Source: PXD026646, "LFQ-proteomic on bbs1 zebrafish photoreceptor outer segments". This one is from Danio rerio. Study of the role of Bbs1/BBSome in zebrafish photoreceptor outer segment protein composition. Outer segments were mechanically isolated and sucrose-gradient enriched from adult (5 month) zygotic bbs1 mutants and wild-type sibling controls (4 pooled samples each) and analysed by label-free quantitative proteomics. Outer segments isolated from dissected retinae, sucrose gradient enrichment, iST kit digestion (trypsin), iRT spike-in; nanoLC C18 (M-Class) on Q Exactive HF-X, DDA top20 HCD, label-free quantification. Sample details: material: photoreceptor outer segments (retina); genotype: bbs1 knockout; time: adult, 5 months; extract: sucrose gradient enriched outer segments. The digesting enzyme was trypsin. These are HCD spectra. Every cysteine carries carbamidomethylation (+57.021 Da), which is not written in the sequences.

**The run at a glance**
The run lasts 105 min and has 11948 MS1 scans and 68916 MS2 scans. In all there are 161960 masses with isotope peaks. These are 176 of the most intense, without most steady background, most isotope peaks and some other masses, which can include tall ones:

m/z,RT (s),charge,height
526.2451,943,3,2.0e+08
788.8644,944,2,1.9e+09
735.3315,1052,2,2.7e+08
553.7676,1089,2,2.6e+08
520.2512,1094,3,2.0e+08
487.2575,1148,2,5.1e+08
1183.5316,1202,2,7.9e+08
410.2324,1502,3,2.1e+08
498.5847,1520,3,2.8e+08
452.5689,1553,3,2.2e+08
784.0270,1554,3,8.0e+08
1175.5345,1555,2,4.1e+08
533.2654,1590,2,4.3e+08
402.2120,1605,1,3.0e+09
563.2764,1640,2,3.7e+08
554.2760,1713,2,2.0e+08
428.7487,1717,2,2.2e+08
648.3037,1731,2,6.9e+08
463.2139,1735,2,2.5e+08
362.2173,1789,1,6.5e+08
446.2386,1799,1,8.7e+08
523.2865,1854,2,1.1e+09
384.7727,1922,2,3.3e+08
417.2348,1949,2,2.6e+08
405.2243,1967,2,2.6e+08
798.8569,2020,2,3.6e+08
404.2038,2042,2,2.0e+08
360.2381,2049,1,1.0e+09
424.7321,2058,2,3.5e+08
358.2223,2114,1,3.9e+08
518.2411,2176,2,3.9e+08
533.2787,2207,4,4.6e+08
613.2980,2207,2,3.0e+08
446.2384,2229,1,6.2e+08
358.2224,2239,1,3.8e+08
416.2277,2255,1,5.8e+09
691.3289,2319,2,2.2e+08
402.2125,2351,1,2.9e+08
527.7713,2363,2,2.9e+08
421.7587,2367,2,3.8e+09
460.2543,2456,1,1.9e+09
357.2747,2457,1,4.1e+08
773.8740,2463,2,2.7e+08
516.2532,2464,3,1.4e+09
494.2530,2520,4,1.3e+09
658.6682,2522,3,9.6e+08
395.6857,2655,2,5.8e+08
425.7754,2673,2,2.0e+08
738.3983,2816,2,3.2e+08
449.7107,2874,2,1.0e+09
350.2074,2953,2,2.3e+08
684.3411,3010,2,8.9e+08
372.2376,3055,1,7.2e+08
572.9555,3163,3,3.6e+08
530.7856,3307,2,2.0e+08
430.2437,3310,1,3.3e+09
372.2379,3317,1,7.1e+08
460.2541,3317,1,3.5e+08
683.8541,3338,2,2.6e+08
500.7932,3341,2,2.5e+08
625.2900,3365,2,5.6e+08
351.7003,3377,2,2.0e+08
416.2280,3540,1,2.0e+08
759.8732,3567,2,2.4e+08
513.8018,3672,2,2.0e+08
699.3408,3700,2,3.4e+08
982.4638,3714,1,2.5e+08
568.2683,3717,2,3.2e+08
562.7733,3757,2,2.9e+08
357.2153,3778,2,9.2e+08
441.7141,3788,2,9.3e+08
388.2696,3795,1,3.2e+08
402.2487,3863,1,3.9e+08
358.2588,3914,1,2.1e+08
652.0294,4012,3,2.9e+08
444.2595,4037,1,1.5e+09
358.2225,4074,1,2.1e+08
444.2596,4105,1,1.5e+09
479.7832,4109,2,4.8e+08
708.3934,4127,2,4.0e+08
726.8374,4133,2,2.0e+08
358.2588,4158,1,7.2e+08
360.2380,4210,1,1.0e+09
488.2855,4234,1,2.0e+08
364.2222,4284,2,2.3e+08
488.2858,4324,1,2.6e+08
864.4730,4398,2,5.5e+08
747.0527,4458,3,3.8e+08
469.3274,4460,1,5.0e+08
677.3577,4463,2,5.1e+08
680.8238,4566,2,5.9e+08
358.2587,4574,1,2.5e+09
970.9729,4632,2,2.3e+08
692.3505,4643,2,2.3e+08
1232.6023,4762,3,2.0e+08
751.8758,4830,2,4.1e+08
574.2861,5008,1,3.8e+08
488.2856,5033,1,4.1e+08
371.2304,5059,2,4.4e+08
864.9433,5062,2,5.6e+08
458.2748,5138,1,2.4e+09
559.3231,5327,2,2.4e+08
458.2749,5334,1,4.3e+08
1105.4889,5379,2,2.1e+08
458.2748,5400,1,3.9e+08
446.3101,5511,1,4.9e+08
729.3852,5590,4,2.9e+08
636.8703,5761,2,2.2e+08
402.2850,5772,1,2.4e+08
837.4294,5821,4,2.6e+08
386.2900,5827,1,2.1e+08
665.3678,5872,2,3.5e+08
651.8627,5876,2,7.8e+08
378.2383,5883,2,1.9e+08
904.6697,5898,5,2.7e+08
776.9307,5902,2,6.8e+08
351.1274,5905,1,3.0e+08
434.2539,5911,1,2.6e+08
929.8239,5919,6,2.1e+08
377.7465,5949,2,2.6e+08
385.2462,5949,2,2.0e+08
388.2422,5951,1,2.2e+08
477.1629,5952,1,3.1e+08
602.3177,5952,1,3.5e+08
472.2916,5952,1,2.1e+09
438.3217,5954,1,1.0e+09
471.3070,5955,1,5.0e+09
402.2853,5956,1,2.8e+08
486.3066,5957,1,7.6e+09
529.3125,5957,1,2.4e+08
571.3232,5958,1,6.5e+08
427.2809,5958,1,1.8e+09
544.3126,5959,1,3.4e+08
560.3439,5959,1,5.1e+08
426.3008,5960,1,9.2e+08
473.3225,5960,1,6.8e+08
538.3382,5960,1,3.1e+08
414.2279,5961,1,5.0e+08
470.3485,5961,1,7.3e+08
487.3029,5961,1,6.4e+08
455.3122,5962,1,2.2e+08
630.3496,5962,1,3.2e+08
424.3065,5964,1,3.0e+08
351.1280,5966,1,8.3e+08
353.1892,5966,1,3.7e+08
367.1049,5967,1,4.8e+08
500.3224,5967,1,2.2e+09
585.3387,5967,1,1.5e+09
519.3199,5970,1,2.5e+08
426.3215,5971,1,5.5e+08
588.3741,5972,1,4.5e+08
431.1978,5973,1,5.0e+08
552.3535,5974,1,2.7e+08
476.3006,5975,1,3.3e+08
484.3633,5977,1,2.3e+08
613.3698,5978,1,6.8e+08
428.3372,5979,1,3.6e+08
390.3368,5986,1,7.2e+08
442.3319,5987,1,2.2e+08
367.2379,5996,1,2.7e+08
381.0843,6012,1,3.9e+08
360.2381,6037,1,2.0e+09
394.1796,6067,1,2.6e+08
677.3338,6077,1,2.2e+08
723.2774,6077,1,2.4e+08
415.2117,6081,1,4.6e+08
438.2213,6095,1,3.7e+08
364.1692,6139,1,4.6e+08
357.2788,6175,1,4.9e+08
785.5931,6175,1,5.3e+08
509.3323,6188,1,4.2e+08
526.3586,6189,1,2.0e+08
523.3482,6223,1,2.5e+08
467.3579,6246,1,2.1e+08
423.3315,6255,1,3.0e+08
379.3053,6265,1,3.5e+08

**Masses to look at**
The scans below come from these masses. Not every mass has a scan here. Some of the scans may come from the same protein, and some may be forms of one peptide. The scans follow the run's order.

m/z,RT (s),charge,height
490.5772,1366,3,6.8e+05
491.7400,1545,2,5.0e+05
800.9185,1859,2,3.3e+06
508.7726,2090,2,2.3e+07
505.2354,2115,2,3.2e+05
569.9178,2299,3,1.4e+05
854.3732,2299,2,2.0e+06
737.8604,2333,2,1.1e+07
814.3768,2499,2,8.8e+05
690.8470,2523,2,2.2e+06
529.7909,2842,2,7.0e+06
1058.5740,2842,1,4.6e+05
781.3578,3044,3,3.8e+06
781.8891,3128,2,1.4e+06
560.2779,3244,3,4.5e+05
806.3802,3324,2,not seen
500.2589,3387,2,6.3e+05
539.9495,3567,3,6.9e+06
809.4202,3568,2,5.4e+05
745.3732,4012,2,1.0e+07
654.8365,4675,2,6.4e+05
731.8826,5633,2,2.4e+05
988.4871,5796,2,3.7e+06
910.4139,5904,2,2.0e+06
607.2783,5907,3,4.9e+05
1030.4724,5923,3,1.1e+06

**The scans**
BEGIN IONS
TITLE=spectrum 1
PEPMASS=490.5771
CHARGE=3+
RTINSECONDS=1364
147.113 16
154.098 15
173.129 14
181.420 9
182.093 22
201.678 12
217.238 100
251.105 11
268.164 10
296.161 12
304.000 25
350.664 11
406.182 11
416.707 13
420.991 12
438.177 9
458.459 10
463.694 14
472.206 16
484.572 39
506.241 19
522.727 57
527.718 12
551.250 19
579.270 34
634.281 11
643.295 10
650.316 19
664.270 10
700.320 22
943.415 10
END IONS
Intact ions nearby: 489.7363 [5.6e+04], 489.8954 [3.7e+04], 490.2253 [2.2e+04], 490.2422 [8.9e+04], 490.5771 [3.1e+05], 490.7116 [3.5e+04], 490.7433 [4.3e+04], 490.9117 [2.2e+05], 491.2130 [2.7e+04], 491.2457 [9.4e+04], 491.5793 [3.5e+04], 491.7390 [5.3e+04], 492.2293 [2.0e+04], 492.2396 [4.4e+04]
Putative peptide: QAILTNEGHQCAK
Certainty: 0.99
Protein: V-type proton ATPase subunit H (atp6v1h, B0R0V8)
Matched peaks:
147.11 y1
506.24 y4
643.30 y5
700.32 y6
350.66 y6++
943.42 y8
472.21 y8++
522.73 y9++
579.27 y10++
406.18 y7-H2O++
463.69 y8-NH3++
182.09 b2-H2O
296.16 b3-NH3
484.57 p-H2O+++
438.18 NEGH internal

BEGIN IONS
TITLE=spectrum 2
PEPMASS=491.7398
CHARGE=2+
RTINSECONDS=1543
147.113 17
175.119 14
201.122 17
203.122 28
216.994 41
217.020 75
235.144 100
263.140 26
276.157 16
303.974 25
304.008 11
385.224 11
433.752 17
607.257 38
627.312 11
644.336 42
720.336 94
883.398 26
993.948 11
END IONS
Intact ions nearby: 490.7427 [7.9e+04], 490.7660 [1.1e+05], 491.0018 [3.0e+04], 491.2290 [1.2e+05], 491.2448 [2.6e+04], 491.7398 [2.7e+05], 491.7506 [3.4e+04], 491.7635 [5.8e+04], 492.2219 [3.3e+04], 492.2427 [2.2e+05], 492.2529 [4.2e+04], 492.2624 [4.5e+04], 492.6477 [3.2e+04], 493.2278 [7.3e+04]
Putative peptide: VYISDEEK
Certainty: 0.99
Protein: Phosphatidylinositol 5-phosphate 4-kinase type-2 gamma (pip4k2cb, F1QRI7)
Matched peaks:
147.11 y1
276.16 y2
607.26 y5
720.34 y6
883.40 y7
263.14 b2
235.14 a2
201.12 IS internal

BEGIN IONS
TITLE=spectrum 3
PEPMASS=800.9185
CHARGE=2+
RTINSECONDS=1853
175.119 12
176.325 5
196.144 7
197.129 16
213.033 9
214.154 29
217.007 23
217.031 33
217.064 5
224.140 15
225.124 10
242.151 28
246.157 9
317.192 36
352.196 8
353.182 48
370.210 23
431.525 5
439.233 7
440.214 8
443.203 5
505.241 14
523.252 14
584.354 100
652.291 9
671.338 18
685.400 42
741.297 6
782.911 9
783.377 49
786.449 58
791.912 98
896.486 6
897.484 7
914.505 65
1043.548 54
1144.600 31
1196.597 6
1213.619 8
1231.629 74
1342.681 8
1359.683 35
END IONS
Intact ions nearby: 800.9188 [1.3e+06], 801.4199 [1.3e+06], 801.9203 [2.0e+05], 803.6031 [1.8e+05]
Putative peptide: QLQSTEQTTPAVAAR
Certainty: 0.99
Protein: V-type proton ATPase subunit H (atp6v1h, B0R0V8)
Matched peaks:
175.12 y1
246.16 y2
317.19 y3
584.35 y6
685.40 y7
786.45 y8
914.51 y9
1043.55 y10
1144.60 y11
1231.63 y12
1359.68 y13
242.15 b2
370.21 b3
896.49 y9-H2O
897.48 y9-NH3
1213.62 y12-H2O
671.34 y13-H2O++
224.14 b2-H2O
225.12 b2-NH3
352.20 b3-H2O
353.18 b3-NH3
439.23 b4-H2O
440.21 b4-NH3
214.15 a2
791.91 p-H2O++

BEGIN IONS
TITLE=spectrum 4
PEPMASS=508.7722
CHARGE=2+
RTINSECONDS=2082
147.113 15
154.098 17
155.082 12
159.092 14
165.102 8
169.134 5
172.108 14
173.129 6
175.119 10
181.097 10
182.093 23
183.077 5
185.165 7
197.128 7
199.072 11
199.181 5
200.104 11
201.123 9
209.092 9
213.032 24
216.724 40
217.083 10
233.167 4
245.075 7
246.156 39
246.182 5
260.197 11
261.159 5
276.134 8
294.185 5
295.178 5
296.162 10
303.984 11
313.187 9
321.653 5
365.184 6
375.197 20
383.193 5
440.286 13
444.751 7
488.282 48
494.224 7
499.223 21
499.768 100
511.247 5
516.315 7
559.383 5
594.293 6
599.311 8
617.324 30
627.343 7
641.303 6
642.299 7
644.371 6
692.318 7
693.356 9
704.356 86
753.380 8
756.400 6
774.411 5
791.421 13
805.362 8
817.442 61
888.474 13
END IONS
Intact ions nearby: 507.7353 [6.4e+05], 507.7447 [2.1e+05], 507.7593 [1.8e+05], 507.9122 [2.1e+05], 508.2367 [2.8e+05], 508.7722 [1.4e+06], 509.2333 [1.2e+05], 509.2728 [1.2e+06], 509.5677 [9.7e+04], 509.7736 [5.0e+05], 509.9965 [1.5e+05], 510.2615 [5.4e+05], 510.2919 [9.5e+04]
Putative peptide: QALSEIEAR
Certainty: 0.99
Protein: Syntaxin-3 (stx3a, B8A651)
Matched peaks:
175.12 y1
246.16 y2
375.20 y3
488.28 y4
617.32 y5
704.36 y6
817.44 y7
888.47 y8
200.10 b2
313.19 b3
599.31 y5-H2O
182.09 b2-H2O
183.08 b2-NH3
295.18 b3-H2O
296.16 b3-NH3
383.19 b4-NH3
511.25 b5-H2O
753.38 b7-H2O
172.11 a2
499.77 p-H2O++
173.13 LS-CO internal
199.07 SE-H2O internal
201.12 LS internal
217.08 SE internal

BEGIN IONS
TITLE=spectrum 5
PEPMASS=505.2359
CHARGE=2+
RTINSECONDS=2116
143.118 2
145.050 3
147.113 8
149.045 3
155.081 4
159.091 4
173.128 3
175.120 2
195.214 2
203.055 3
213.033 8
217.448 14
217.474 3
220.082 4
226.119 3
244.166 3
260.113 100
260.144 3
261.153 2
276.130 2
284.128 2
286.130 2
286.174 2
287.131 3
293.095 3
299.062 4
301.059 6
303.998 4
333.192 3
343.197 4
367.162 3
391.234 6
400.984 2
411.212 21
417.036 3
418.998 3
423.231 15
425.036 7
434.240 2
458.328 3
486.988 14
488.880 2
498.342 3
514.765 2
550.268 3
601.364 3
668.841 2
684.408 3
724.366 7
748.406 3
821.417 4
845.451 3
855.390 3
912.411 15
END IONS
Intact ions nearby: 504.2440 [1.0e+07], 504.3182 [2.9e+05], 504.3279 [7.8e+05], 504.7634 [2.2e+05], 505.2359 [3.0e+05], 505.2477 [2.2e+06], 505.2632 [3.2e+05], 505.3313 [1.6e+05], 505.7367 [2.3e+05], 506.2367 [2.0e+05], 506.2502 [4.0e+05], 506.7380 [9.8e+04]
Putative peptide: PGEEYTWK
Certainty: 0.90
Protein: NADH dehydrogenase [ubiquinone] 1 beta subcomplex subunit 1 (ndufb1, A0AB13A7W7)
Matched peaks:
147.11 y1
333.19 y2
434.24 y3
855.39 y6
912.41 y7
155.08 b2
159.09 W immonium

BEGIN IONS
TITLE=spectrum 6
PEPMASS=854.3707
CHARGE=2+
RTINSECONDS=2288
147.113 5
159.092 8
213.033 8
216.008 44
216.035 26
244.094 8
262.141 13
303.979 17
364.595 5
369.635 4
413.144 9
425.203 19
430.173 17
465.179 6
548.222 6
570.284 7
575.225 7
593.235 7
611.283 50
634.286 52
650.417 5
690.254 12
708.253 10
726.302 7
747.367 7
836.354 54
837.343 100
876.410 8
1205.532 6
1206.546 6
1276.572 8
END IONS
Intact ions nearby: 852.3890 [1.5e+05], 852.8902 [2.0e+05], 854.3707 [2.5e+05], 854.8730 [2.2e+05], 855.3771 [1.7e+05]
Putative peptide: SDQTADDVEIPM(+15.99)ENK
Certainty: 0.90
Protein: Syntaxin-3 (stx3a, B8A651)
Matched peaks:
147.11 y1
634.29 y5
747.37 y6
876.41 y7
1205.53 y10
1276.57 y11
570.28 y5-CH4SO

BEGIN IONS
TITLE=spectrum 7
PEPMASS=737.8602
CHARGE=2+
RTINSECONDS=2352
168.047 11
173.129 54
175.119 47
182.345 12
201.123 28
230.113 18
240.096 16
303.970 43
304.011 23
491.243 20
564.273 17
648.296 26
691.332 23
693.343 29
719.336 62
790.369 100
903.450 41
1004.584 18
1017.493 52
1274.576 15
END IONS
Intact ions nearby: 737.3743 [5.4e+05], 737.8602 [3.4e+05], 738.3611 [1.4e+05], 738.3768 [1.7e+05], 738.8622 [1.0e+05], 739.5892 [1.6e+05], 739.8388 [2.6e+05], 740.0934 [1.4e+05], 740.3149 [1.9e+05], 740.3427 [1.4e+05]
Putative peptide: SIEQNLAANTEER
Certainty: 0.99
Protein: Syntaxin-3 (stx3a, B8A651)
Matched peaks:
175.12 y1
648.30 y5
719.34 y6
790.37 y7
903.45 y8
1017.49 y9
201.12 b2
564.27 y10-H2O++
173.13 a2

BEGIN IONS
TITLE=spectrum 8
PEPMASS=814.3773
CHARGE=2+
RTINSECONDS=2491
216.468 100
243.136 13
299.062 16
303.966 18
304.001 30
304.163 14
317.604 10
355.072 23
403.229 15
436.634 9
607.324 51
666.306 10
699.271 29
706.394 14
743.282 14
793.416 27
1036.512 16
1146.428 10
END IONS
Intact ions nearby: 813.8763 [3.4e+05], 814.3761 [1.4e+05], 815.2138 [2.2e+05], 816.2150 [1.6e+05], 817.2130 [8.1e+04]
Putative peptide: IESNM(+15.99)DQSVGFVER with an M+1 precursor
Certainty: 0.99
Protein: Syntaxin-3 (stx3a, B8A651)
Matched peaks:
304.16 y2
403.23 y3
607.32 y5
706.39 y6
1036.51 y9
243.14 b2

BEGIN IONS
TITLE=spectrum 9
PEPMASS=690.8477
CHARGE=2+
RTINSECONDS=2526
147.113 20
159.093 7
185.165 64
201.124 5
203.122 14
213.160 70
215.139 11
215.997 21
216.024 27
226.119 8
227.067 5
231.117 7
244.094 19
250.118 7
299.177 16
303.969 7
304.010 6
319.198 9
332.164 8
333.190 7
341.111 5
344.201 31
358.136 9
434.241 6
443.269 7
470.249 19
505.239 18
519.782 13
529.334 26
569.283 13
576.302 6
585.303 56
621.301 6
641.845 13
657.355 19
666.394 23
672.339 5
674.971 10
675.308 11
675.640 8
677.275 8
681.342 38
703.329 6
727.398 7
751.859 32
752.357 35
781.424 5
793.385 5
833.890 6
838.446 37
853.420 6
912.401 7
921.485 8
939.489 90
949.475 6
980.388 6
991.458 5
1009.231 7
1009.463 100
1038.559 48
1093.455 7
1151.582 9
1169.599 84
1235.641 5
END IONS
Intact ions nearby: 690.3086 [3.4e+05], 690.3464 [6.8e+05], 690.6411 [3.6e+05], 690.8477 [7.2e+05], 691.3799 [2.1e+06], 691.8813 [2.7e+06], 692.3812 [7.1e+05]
Putative peptide: ELKPGEEYTWK with an M+1 precursor
Certainty: 0.99
Protein: NADH dehydrogenase [ubiquinone] 1 beta subcomplex subunit 1 (ndufb1, A0AB13A7W7)
Matched peaks:
147.11 y1
333.19 y2
434.24 y3
912.40 y7
1009.46 y8
505.24 y8++
569.28 y9++
991.46 y8-H2O
215.14 a2
681.34 p-H2O++
159.09 W immonium

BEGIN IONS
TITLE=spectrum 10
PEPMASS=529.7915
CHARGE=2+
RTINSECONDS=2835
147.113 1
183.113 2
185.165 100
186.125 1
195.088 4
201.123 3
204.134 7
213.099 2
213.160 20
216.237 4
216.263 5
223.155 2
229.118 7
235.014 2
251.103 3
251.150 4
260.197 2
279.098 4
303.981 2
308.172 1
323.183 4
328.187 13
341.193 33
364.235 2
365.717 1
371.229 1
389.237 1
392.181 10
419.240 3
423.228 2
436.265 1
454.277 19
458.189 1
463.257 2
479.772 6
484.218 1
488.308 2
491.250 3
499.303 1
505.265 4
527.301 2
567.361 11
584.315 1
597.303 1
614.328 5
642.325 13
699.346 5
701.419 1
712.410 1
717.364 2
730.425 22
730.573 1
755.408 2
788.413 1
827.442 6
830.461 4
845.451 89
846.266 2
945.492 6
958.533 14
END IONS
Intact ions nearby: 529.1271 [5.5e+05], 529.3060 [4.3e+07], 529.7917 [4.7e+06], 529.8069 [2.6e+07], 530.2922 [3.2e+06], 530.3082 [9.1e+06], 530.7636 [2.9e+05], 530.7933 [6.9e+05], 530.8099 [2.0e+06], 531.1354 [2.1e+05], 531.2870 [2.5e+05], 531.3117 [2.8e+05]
Putative peptide: IDENVVEIK
Certainty: 0.90
Protein: Syntaxin-3 (stx3a, B8A651)
Matched peaks:
147.11 y1
260.20 y2
389.24 y3
488.31 y4
701.42 y6
830.46 y7
945.49 y8
229.12 b2
371.23 y3-H2O
201.12 a2
Likely co-fragmented peptide: VIDYILHGK/2 at m/z 529.31, with y2 204.13, b2 213.16, b3 328.19, y3 341.19, y4 454.28, b4 491.25, y5 567.36, y6 730.43, y7 845.45, y8 958.53

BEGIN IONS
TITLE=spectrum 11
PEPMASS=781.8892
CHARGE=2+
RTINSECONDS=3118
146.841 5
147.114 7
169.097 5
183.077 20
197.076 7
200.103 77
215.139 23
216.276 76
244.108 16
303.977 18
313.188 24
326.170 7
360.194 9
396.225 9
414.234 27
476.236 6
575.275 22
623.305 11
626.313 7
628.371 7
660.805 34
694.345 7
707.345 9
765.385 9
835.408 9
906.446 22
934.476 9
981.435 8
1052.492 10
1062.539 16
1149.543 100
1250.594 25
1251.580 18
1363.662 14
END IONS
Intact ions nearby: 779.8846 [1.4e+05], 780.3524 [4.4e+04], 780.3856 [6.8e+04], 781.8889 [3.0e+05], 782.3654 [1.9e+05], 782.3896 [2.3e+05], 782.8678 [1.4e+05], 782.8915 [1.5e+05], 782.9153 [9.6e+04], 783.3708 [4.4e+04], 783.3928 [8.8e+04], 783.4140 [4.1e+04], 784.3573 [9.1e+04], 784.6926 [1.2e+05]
Putative peptide: AQLTPAESAAFAEEK
Certainty: 0.99
Protein: Transcription factor A, mitochondrial (tfam, Q08BL2)
Matched peaks:
147.11 y1
476.24 y4
623.31 y5
694.35 y6
765.39 y7
1052.49 y10
1149.54 y11
575.28 y11++
1250.59 y12
1363.66 y13
200.10 b2
313.19 b3
414.23 b4
183.08 b2-NH3
396.23 b4-H2O
169.10 PA internal
215.14 LT internal

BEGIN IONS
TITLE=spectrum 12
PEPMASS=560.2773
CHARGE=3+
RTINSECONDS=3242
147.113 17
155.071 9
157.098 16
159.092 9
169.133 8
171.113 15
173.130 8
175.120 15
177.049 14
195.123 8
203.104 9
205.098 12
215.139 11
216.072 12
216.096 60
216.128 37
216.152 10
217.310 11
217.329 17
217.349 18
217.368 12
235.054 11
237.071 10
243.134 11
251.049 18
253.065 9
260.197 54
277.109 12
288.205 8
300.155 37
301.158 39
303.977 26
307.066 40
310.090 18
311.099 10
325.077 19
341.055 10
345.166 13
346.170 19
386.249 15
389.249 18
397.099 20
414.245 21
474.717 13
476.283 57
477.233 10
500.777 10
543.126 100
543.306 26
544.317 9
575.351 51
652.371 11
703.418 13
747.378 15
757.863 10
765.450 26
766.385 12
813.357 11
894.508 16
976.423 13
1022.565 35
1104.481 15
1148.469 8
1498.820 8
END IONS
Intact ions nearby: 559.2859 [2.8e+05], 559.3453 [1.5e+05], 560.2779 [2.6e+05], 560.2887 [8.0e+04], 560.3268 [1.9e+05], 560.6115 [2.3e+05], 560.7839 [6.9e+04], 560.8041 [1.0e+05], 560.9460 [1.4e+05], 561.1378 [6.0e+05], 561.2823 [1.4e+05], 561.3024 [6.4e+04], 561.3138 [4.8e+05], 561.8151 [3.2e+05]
Putative peptide: FGVEHQDYQVSLTR
Certainty: 0.99
Protein: Phosphatidylinositol 5-phosphate 4-kinase type-2 gamma (pip4k2cb, F1QRI7)
Matched peaks:
175.12 y1
389.25 y3
476.28 y4
575.35 y5
703.42 y6
766.39 y13++
205.10 b2
813.36 b7
976.42 b8
1104.48 b9
757.86 y13-NH3++

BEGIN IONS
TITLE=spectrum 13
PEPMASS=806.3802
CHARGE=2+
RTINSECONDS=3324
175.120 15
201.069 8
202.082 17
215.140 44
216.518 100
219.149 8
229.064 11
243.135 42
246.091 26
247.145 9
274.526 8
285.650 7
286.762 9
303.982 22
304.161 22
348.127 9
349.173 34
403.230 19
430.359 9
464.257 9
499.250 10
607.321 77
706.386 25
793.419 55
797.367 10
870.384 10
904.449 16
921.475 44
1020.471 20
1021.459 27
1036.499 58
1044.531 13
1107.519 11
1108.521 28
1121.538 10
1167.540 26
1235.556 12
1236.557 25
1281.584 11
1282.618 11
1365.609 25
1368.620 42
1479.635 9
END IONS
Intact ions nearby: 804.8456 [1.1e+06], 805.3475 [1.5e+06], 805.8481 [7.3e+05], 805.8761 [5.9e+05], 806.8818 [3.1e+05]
Putative peptide: IESNMDQSVGFVER with an M+1 precursor
Certainty: 0.99
Protein: Syntaxin-3 (stx3a, B8A651)
Matched peaks:
175.12 y1
304.16 y2
403.23 y3
607.32 y5
706.39 y6
793.42 y7
921.48 y8
1036.50 y9
1167.54 y10
1281.58 y11
1368.62 y12
243.14 b2
904.45 y8-NH3
1479.64 y13-H2O
215.14 a2
797.37 p-NH3++
202.08 SN internal
219.15 FV-CO internal
246.09 NM internal
247.15 FV internal

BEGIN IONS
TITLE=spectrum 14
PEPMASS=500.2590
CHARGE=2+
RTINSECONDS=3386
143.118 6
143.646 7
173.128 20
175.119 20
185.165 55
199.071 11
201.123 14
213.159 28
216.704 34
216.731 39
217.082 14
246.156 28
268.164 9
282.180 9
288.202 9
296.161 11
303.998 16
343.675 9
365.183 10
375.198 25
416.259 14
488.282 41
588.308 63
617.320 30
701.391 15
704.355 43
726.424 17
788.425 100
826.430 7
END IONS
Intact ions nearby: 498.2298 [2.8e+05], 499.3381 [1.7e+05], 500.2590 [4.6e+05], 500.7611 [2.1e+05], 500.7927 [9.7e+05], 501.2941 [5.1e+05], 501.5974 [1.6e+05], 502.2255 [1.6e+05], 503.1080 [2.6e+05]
Against scan 4, this peptide measures about 17.03 Da lighter. The peaks in common include scan 4's y1, y2, y3, y4, y5 and y6. Moved by the same mass: scan 4's b3 to 296.16.
Putative peptide: (-17.03)-QALSEIEAR
Certainty: 0.99
Protein: Syntaxin-3 (stx3a, B8A651)
Matched peaks:
175.12 y1
246.16 y2
375.20 y3
488.28 y4
617.32 y5
704.36 y6
296.16 b3
343.68 y6-H2O++
365.18 b4-H2O
268.16 a3
Likely co-fragmented peptide: VLSIGDGIAR/2 at m/z 500.79, with b2 213.16, y4 416.26, y6 588.31, y7 701.39, y8 788.43

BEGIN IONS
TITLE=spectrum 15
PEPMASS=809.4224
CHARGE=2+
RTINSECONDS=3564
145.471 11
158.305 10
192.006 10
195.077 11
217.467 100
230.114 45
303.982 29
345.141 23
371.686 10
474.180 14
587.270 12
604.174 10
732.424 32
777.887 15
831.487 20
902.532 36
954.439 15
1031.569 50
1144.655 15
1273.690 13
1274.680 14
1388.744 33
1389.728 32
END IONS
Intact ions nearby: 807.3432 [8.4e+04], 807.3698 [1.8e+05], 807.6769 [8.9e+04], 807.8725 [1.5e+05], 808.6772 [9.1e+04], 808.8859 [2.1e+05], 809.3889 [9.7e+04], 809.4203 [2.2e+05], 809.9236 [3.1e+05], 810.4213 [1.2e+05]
Putative peptide: TQDELEAVTNEIKK
Certainty: 0.99
Protein: Syntaxin-3 (stx3a, B8A651)
Matched peaks:
732.42 y6
831.49 y7
902.53 y8
1031.57 y9
1144.66 y10
1273.69 y11
1388.74 y12
230.11 b2
345.14 b3
474.18 b4
587.27 b5

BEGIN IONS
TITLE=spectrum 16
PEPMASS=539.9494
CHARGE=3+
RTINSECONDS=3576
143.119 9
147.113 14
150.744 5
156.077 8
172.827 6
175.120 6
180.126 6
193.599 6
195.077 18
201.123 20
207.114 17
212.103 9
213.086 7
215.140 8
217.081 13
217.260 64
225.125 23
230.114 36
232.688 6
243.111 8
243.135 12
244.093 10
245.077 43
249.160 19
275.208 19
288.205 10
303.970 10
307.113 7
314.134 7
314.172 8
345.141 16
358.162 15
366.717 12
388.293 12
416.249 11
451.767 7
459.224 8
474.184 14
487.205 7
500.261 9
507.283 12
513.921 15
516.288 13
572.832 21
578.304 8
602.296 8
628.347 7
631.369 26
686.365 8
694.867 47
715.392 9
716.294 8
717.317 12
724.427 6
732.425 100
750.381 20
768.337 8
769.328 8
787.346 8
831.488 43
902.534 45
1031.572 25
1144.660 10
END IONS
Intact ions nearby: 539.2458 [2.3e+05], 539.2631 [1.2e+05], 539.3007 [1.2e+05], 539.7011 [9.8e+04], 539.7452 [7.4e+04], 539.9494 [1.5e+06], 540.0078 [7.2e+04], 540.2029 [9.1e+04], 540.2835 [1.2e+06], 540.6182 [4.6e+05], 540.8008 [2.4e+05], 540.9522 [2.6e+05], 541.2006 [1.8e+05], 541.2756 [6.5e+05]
Same neutral mass as scan 15, at another charge and at about the same time. The peaks in common include scan 15's b2, b3, b4, y6, y7, y8, y9 and y10.
Putative peptide: TQDELEAVTNEIKK
Certainty: 0.99
Protein: Syntaxin-3 (stx3a, B8A651)
Matched peaks:
147.11 y1
275.21 y2
388.29 y3
732.43 y6
366.72 y6++
831.49 y7
416.25 y7++
902.53 y8
451.77 y8++
1031.57 y9
516.29 y9++
1144.66 y10
572.83 y10++
694.87 y12++
230.11 b2
345.14 b3
474.18 b4
787.35 b7
715.39 y6-NH3
507.28 y9-H2O++
628.35 y11-H2O++
750.38 y13-NH3++
212.10 b2-H2O
213.09 b2-NH3
769.33 b7-H2O
201.12 VT internal
215.14 EL-CO internal
217.08 DE-CO internal
225.13 EL-H2O internal
243.14 EL internal
244.09 QD internal
245.08 DE internal
314.17 LEA internal
358.16 DEL internal
487.21 DELE internal

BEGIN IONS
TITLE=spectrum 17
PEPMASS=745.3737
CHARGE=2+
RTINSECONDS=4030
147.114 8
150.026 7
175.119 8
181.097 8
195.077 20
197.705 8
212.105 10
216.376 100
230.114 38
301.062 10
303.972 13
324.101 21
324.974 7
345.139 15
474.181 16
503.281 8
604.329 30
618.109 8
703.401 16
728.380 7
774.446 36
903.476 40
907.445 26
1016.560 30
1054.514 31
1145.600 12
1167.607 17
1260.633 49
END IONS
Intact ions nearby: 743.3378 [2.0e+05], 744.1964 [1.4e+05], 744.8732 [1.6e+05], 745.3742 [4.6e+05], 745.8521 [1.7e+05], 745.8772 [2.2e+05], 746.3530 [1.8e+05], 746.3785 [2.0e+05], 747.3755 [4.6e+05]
Against scan 16, the neutral mass is about 128.09 Da lighter. Shared peaks include that scan's b2, b3, b4 and y1. Moved by the same mass: that scan's y6 to 604.33 (y5 here), y7 to 703.40 (y6 here), y8 to 774.45 (y7 here), y9 to 903.48 (y8 here), y10 to 1016.56 (y9 here).
Putative peptide: TQDELEAVTNEIK
Certainty: 0.99
Protein: Syntaxin-3 (stx3a, B8A651)
Matched peaks:
147.11 y1
503.28 y4
604.33 y5
703.40 y6
774.45 y7
903.48 y8
1016.56 y9
1145.60 y10
1260.63 y11
230.11 b2
345.14 b3
474.18 b4
212.11 b2-H2O

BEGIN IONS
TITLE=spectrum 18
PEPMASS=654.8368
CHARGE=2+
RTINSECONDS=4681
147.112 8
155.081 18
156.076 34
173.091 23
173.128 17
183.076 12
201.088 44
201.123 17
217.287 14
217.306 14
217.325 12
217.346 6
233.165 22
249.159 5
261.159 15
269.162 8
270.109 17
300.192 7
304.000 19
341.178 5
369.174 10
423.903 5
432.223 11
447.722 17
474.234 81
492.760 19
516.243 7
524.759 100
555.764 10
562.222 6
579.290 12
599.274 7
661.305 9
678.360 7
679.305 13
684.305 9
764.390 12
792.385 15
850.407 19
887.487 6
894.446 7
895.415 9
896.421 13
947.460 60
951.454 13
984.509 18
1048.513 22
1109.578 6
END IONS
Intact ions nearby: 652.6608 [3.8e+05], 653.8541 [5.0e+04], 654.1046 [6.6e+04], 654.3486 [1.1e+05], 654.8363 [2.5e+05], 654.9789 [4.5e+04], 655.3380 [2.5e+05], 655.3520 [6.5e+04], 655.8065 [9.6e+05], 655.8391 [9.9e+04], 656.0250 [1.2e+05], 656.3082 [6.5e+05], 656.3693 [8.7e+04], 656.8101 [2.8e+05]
Putative peptide: FLPGPLQDM(+15.99)FK
Certainty: 0.99
Protein: Complexin-2 (cplx2b, A0A8M9QGE5)
Matched peaks:
147.11 y1
684.31 y5
894.45 y7
447.72 y7++
951.45 y8
1048.51 y9
524.76 y9++
261.16 b2
984.51 y9-CH4SO
492.76 y9-CH4SO++
516.24 y9-NH3++
233.17 a2

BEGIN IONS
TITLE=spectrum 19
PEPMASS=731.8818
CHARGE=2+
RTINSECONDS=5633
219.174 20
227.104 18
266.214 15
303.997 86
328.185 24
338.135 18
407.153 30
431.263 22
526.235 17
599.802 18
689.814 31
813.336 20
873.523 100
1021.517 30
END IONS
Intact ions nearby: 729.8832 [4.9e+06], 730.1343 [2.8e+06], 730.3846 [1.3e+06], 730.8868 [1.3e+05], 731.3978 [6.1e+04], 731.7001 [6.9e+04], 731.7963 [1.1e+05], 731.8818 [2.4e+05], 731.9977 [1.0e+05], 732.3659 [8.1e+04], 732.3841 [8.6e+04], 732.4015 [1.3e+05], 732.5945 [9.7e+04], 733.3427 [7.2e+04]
Putative peptide: EPESFPFVVLGNK
Certainty: 0.90
Protein: small monomeric GTPase (rab9a, Q0P458)
Matched peaks:
431.26 y4
873.52 y8
227.10 b2
338.14 b3-H2O

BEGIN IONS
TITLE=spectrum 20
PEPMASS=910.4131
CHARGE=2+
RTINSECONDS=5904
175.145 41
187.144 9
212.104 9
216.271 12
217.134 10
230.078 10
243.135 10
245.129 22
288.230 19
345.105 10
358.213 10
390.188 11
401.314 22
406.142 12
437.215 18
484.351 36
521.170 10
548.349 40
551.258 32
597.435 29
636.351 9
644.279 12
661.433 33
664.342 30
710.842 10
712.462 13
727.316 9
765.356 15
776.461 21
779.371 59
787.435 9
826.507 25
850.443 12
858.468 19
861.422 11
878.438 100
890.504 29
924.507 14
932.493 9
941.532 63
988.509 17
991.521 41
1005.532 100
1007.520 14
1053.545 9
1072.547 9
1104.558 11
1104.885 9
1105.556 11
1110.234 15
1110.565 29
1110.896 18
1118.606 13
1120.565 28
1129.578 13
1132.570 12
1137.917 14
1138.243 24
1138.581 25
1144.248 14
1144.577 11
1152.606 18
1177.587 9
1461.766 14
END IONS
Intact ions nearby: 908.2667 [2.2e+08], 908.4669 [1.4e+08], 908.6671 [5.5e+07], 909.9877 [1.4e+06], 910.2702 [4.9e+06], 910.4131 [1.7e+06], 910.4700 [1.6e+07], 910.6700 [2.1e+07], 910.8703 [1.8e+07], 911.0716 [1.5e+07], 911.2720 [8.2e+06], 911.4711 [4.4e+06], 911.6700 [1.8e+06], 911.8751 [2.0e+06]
Putative peptide: EFM(+15.99)DEFFAQIEEIR
Certainty: 0.90
Protein: Syntaxin-3 (stx3a, B8A651)
Matched peaks:
787.44 y6
858.47 y7
1005.53 y8
1152.61 y9
988.51 y8-NH3
406.14 b3-H2O
521.17 b4-H2O

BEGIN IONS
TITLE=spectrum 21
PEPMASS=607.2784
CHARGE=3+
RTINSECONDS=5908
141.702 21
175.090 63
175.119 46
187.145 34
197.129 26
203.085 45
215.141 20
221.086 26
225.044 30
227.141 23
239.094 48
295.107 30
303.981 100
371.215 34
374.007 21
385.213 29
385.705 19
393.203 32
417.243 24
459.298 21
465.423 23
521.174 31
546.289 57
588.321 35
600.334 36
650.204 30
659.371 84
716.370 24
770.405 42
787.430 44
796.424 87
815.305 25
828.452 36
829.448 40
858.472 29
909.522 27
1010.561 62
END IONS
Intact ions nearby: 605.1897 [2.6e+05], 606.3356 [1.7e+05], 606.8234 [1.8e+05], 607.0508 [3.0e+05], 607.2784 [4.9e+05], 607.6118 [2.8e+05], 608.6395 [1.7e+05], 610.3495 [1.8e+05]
Putative peptide: EFM(+15.99)DEFFAQIEEIR
Certainty: 0.99
Protein: Syntaxin-3 (stx3a, B8A651)
Matched peaks:
175.12 y1
417.24 y3
546.29 y4
659.37 y5
787.43 y6
858.47 y7
815.31 b6
770.41 y6-NH3
385.21 y6-H2O++
385.71 y6-NH3++
521.17 b4-H2O
650.20 b5-H2O

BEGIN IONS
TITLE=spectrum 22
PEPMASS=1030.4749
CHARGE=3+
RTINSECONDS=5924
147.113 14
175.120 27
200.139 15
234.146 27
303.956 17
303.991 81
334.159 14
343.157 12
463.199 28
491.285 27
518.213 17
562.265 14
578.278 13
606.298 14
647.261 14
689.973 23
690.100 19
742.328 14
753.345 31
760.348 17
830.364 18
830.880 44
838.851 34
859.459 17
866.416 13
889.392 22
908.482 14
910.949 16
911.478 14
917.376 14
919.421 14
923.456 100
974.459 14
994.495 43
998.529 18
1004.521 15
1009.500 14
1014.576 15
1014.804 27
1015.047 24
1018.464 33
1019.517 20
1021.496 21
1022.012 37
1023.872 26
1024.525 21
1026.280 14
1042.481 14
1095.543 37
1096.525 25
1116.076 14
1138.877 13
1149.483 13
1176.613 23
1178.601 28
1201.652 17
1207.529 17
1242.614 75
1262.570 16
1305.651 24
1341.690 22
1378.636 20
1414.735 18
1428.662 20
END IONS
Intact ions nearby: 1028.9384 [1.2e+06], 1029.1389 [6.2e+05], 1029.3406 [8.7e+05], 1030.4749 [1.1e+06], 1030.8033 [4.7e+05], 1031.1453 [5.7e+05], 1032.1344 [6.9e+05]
Putative peptide: ATTDEELEEMLDGGNAAVFTAGIM(+15.99)DSGISK with an M+1 precursor
Certainty: 0.99
Protein: Syntaxin-3 (stx3a, B8A651)
Matched peaks:
147.11 y1
234.15 y2
491.29 y5
606.30 y6
753.35 y7
866.42 y8
923.46 y9
994.50 y10
1095.54 y11
1242.61 y12
1341.69 y13
518.21 b5
647.26 b6
760.35 b7
889.39 b8
1149.48 b10
1262.57 b11
859.46 y9-CH4SO
742.33 b7-H2O

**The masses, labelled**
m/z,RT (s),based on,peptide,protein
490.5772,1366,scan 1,QAILTNEGHQCAK,atp6v1h
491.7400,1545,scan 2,VYISDEEK,pip4k2cb
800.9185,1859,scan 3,QLQSTEQTTPAVAAR,atp6v1h
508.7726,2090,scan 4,QALSEIEAR,stx3a
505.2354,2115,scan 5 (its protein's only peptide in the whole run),PGEEYTWK,ndufb1 (rests on one peptide)
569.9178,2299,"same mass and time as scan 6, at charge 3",SDQTADDVEIPM(+15.99)ENK,stx3a
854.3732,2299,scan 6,SDQTADDVEIPM(+15.99)ENK,stx3a
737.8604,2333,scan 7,SIEQNLAANTEER,stx3a
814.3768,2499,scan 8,IESNM(+15.99)DQSVGFVER with an M+1 precursor,stx3a
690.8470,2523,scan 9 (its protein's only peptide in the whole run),ELKPGEEYTWK with an M+1 precursor,ndufb1 (rests on one peptide)
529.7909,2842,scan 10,IDENVVEIK,stx3a
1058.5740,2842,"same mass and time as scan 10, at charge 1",IDENVVEIK,stx3a
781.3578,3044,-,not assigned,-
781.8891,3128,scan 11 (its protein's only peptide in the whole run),AQLTPAESAAFAEEK,tfam (rests on one peptide)
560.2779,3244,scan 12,FGVEHQDYQVSLTR,pip4k2cb
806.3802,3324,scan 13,IESNMDQSVGFVER with an M+1 precursor,stx3a
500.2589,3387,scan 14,(-17.03)-QALSEIEAR,stx3a
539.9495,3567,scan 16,TQDELEAVTNEIKK,stx3a
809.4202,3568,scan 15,TQDELEAVTNEIKK,stx3a
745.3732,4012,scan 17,TQDELEAVTNEIK,stx3a
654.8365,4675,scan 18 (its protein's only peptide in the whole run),FLPGPLQDM(+15.99)FK,cplx2b (rests on one peptide)
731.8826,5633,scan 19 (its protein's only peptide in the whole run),EPESFPFVVLGNK,rab9a (rests on one peptide)
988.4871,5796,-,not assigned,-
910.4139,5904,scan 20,EFM(+15.99)DEFFAQIEEIR,stx3a
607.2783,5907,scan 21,EFM(+15.99)DEFFAQIEEIR,stx3a
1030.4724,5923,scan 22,ATTDEELEEMLDGGNAAVFTAGIM(+15.99)DSGISK with an M+1 precursor,stx3a

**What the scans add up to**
- Scans 1 and 3: 2 peptides of V-type proton ATPase subunit H (atp6v1h, B0R0V8). These scans cover residues 59-71 and 466-480 of its 481 residues.
- Scans 2 and 12: 2 peptides of Phosphatidylinositol 5-phosphate 4-kinase type-2 gamma (pip4k2cb, F1QRI7). These scans cover residues 107-120 and 247-254 of its 416 residues.
- Scans 4, 6, 7, 8, 10, 13, 14, 15, 16, 17, 20, 21 and 22: 9 peptides of Syntaxin-3 (stx3a, B8A651). These scans cover residues 12-40, 46-54, 70-83, 94-106, 157-195 and 230-243 of its 285 residues.
- Scans 5 and 9: 2 peptides of NADH dehydrogenase [ubiquinone] 1 beta subcomplex subunit 1 (ndufb1, A0AB13A7W7). These scans cover residues 48-58 of its 58 residues.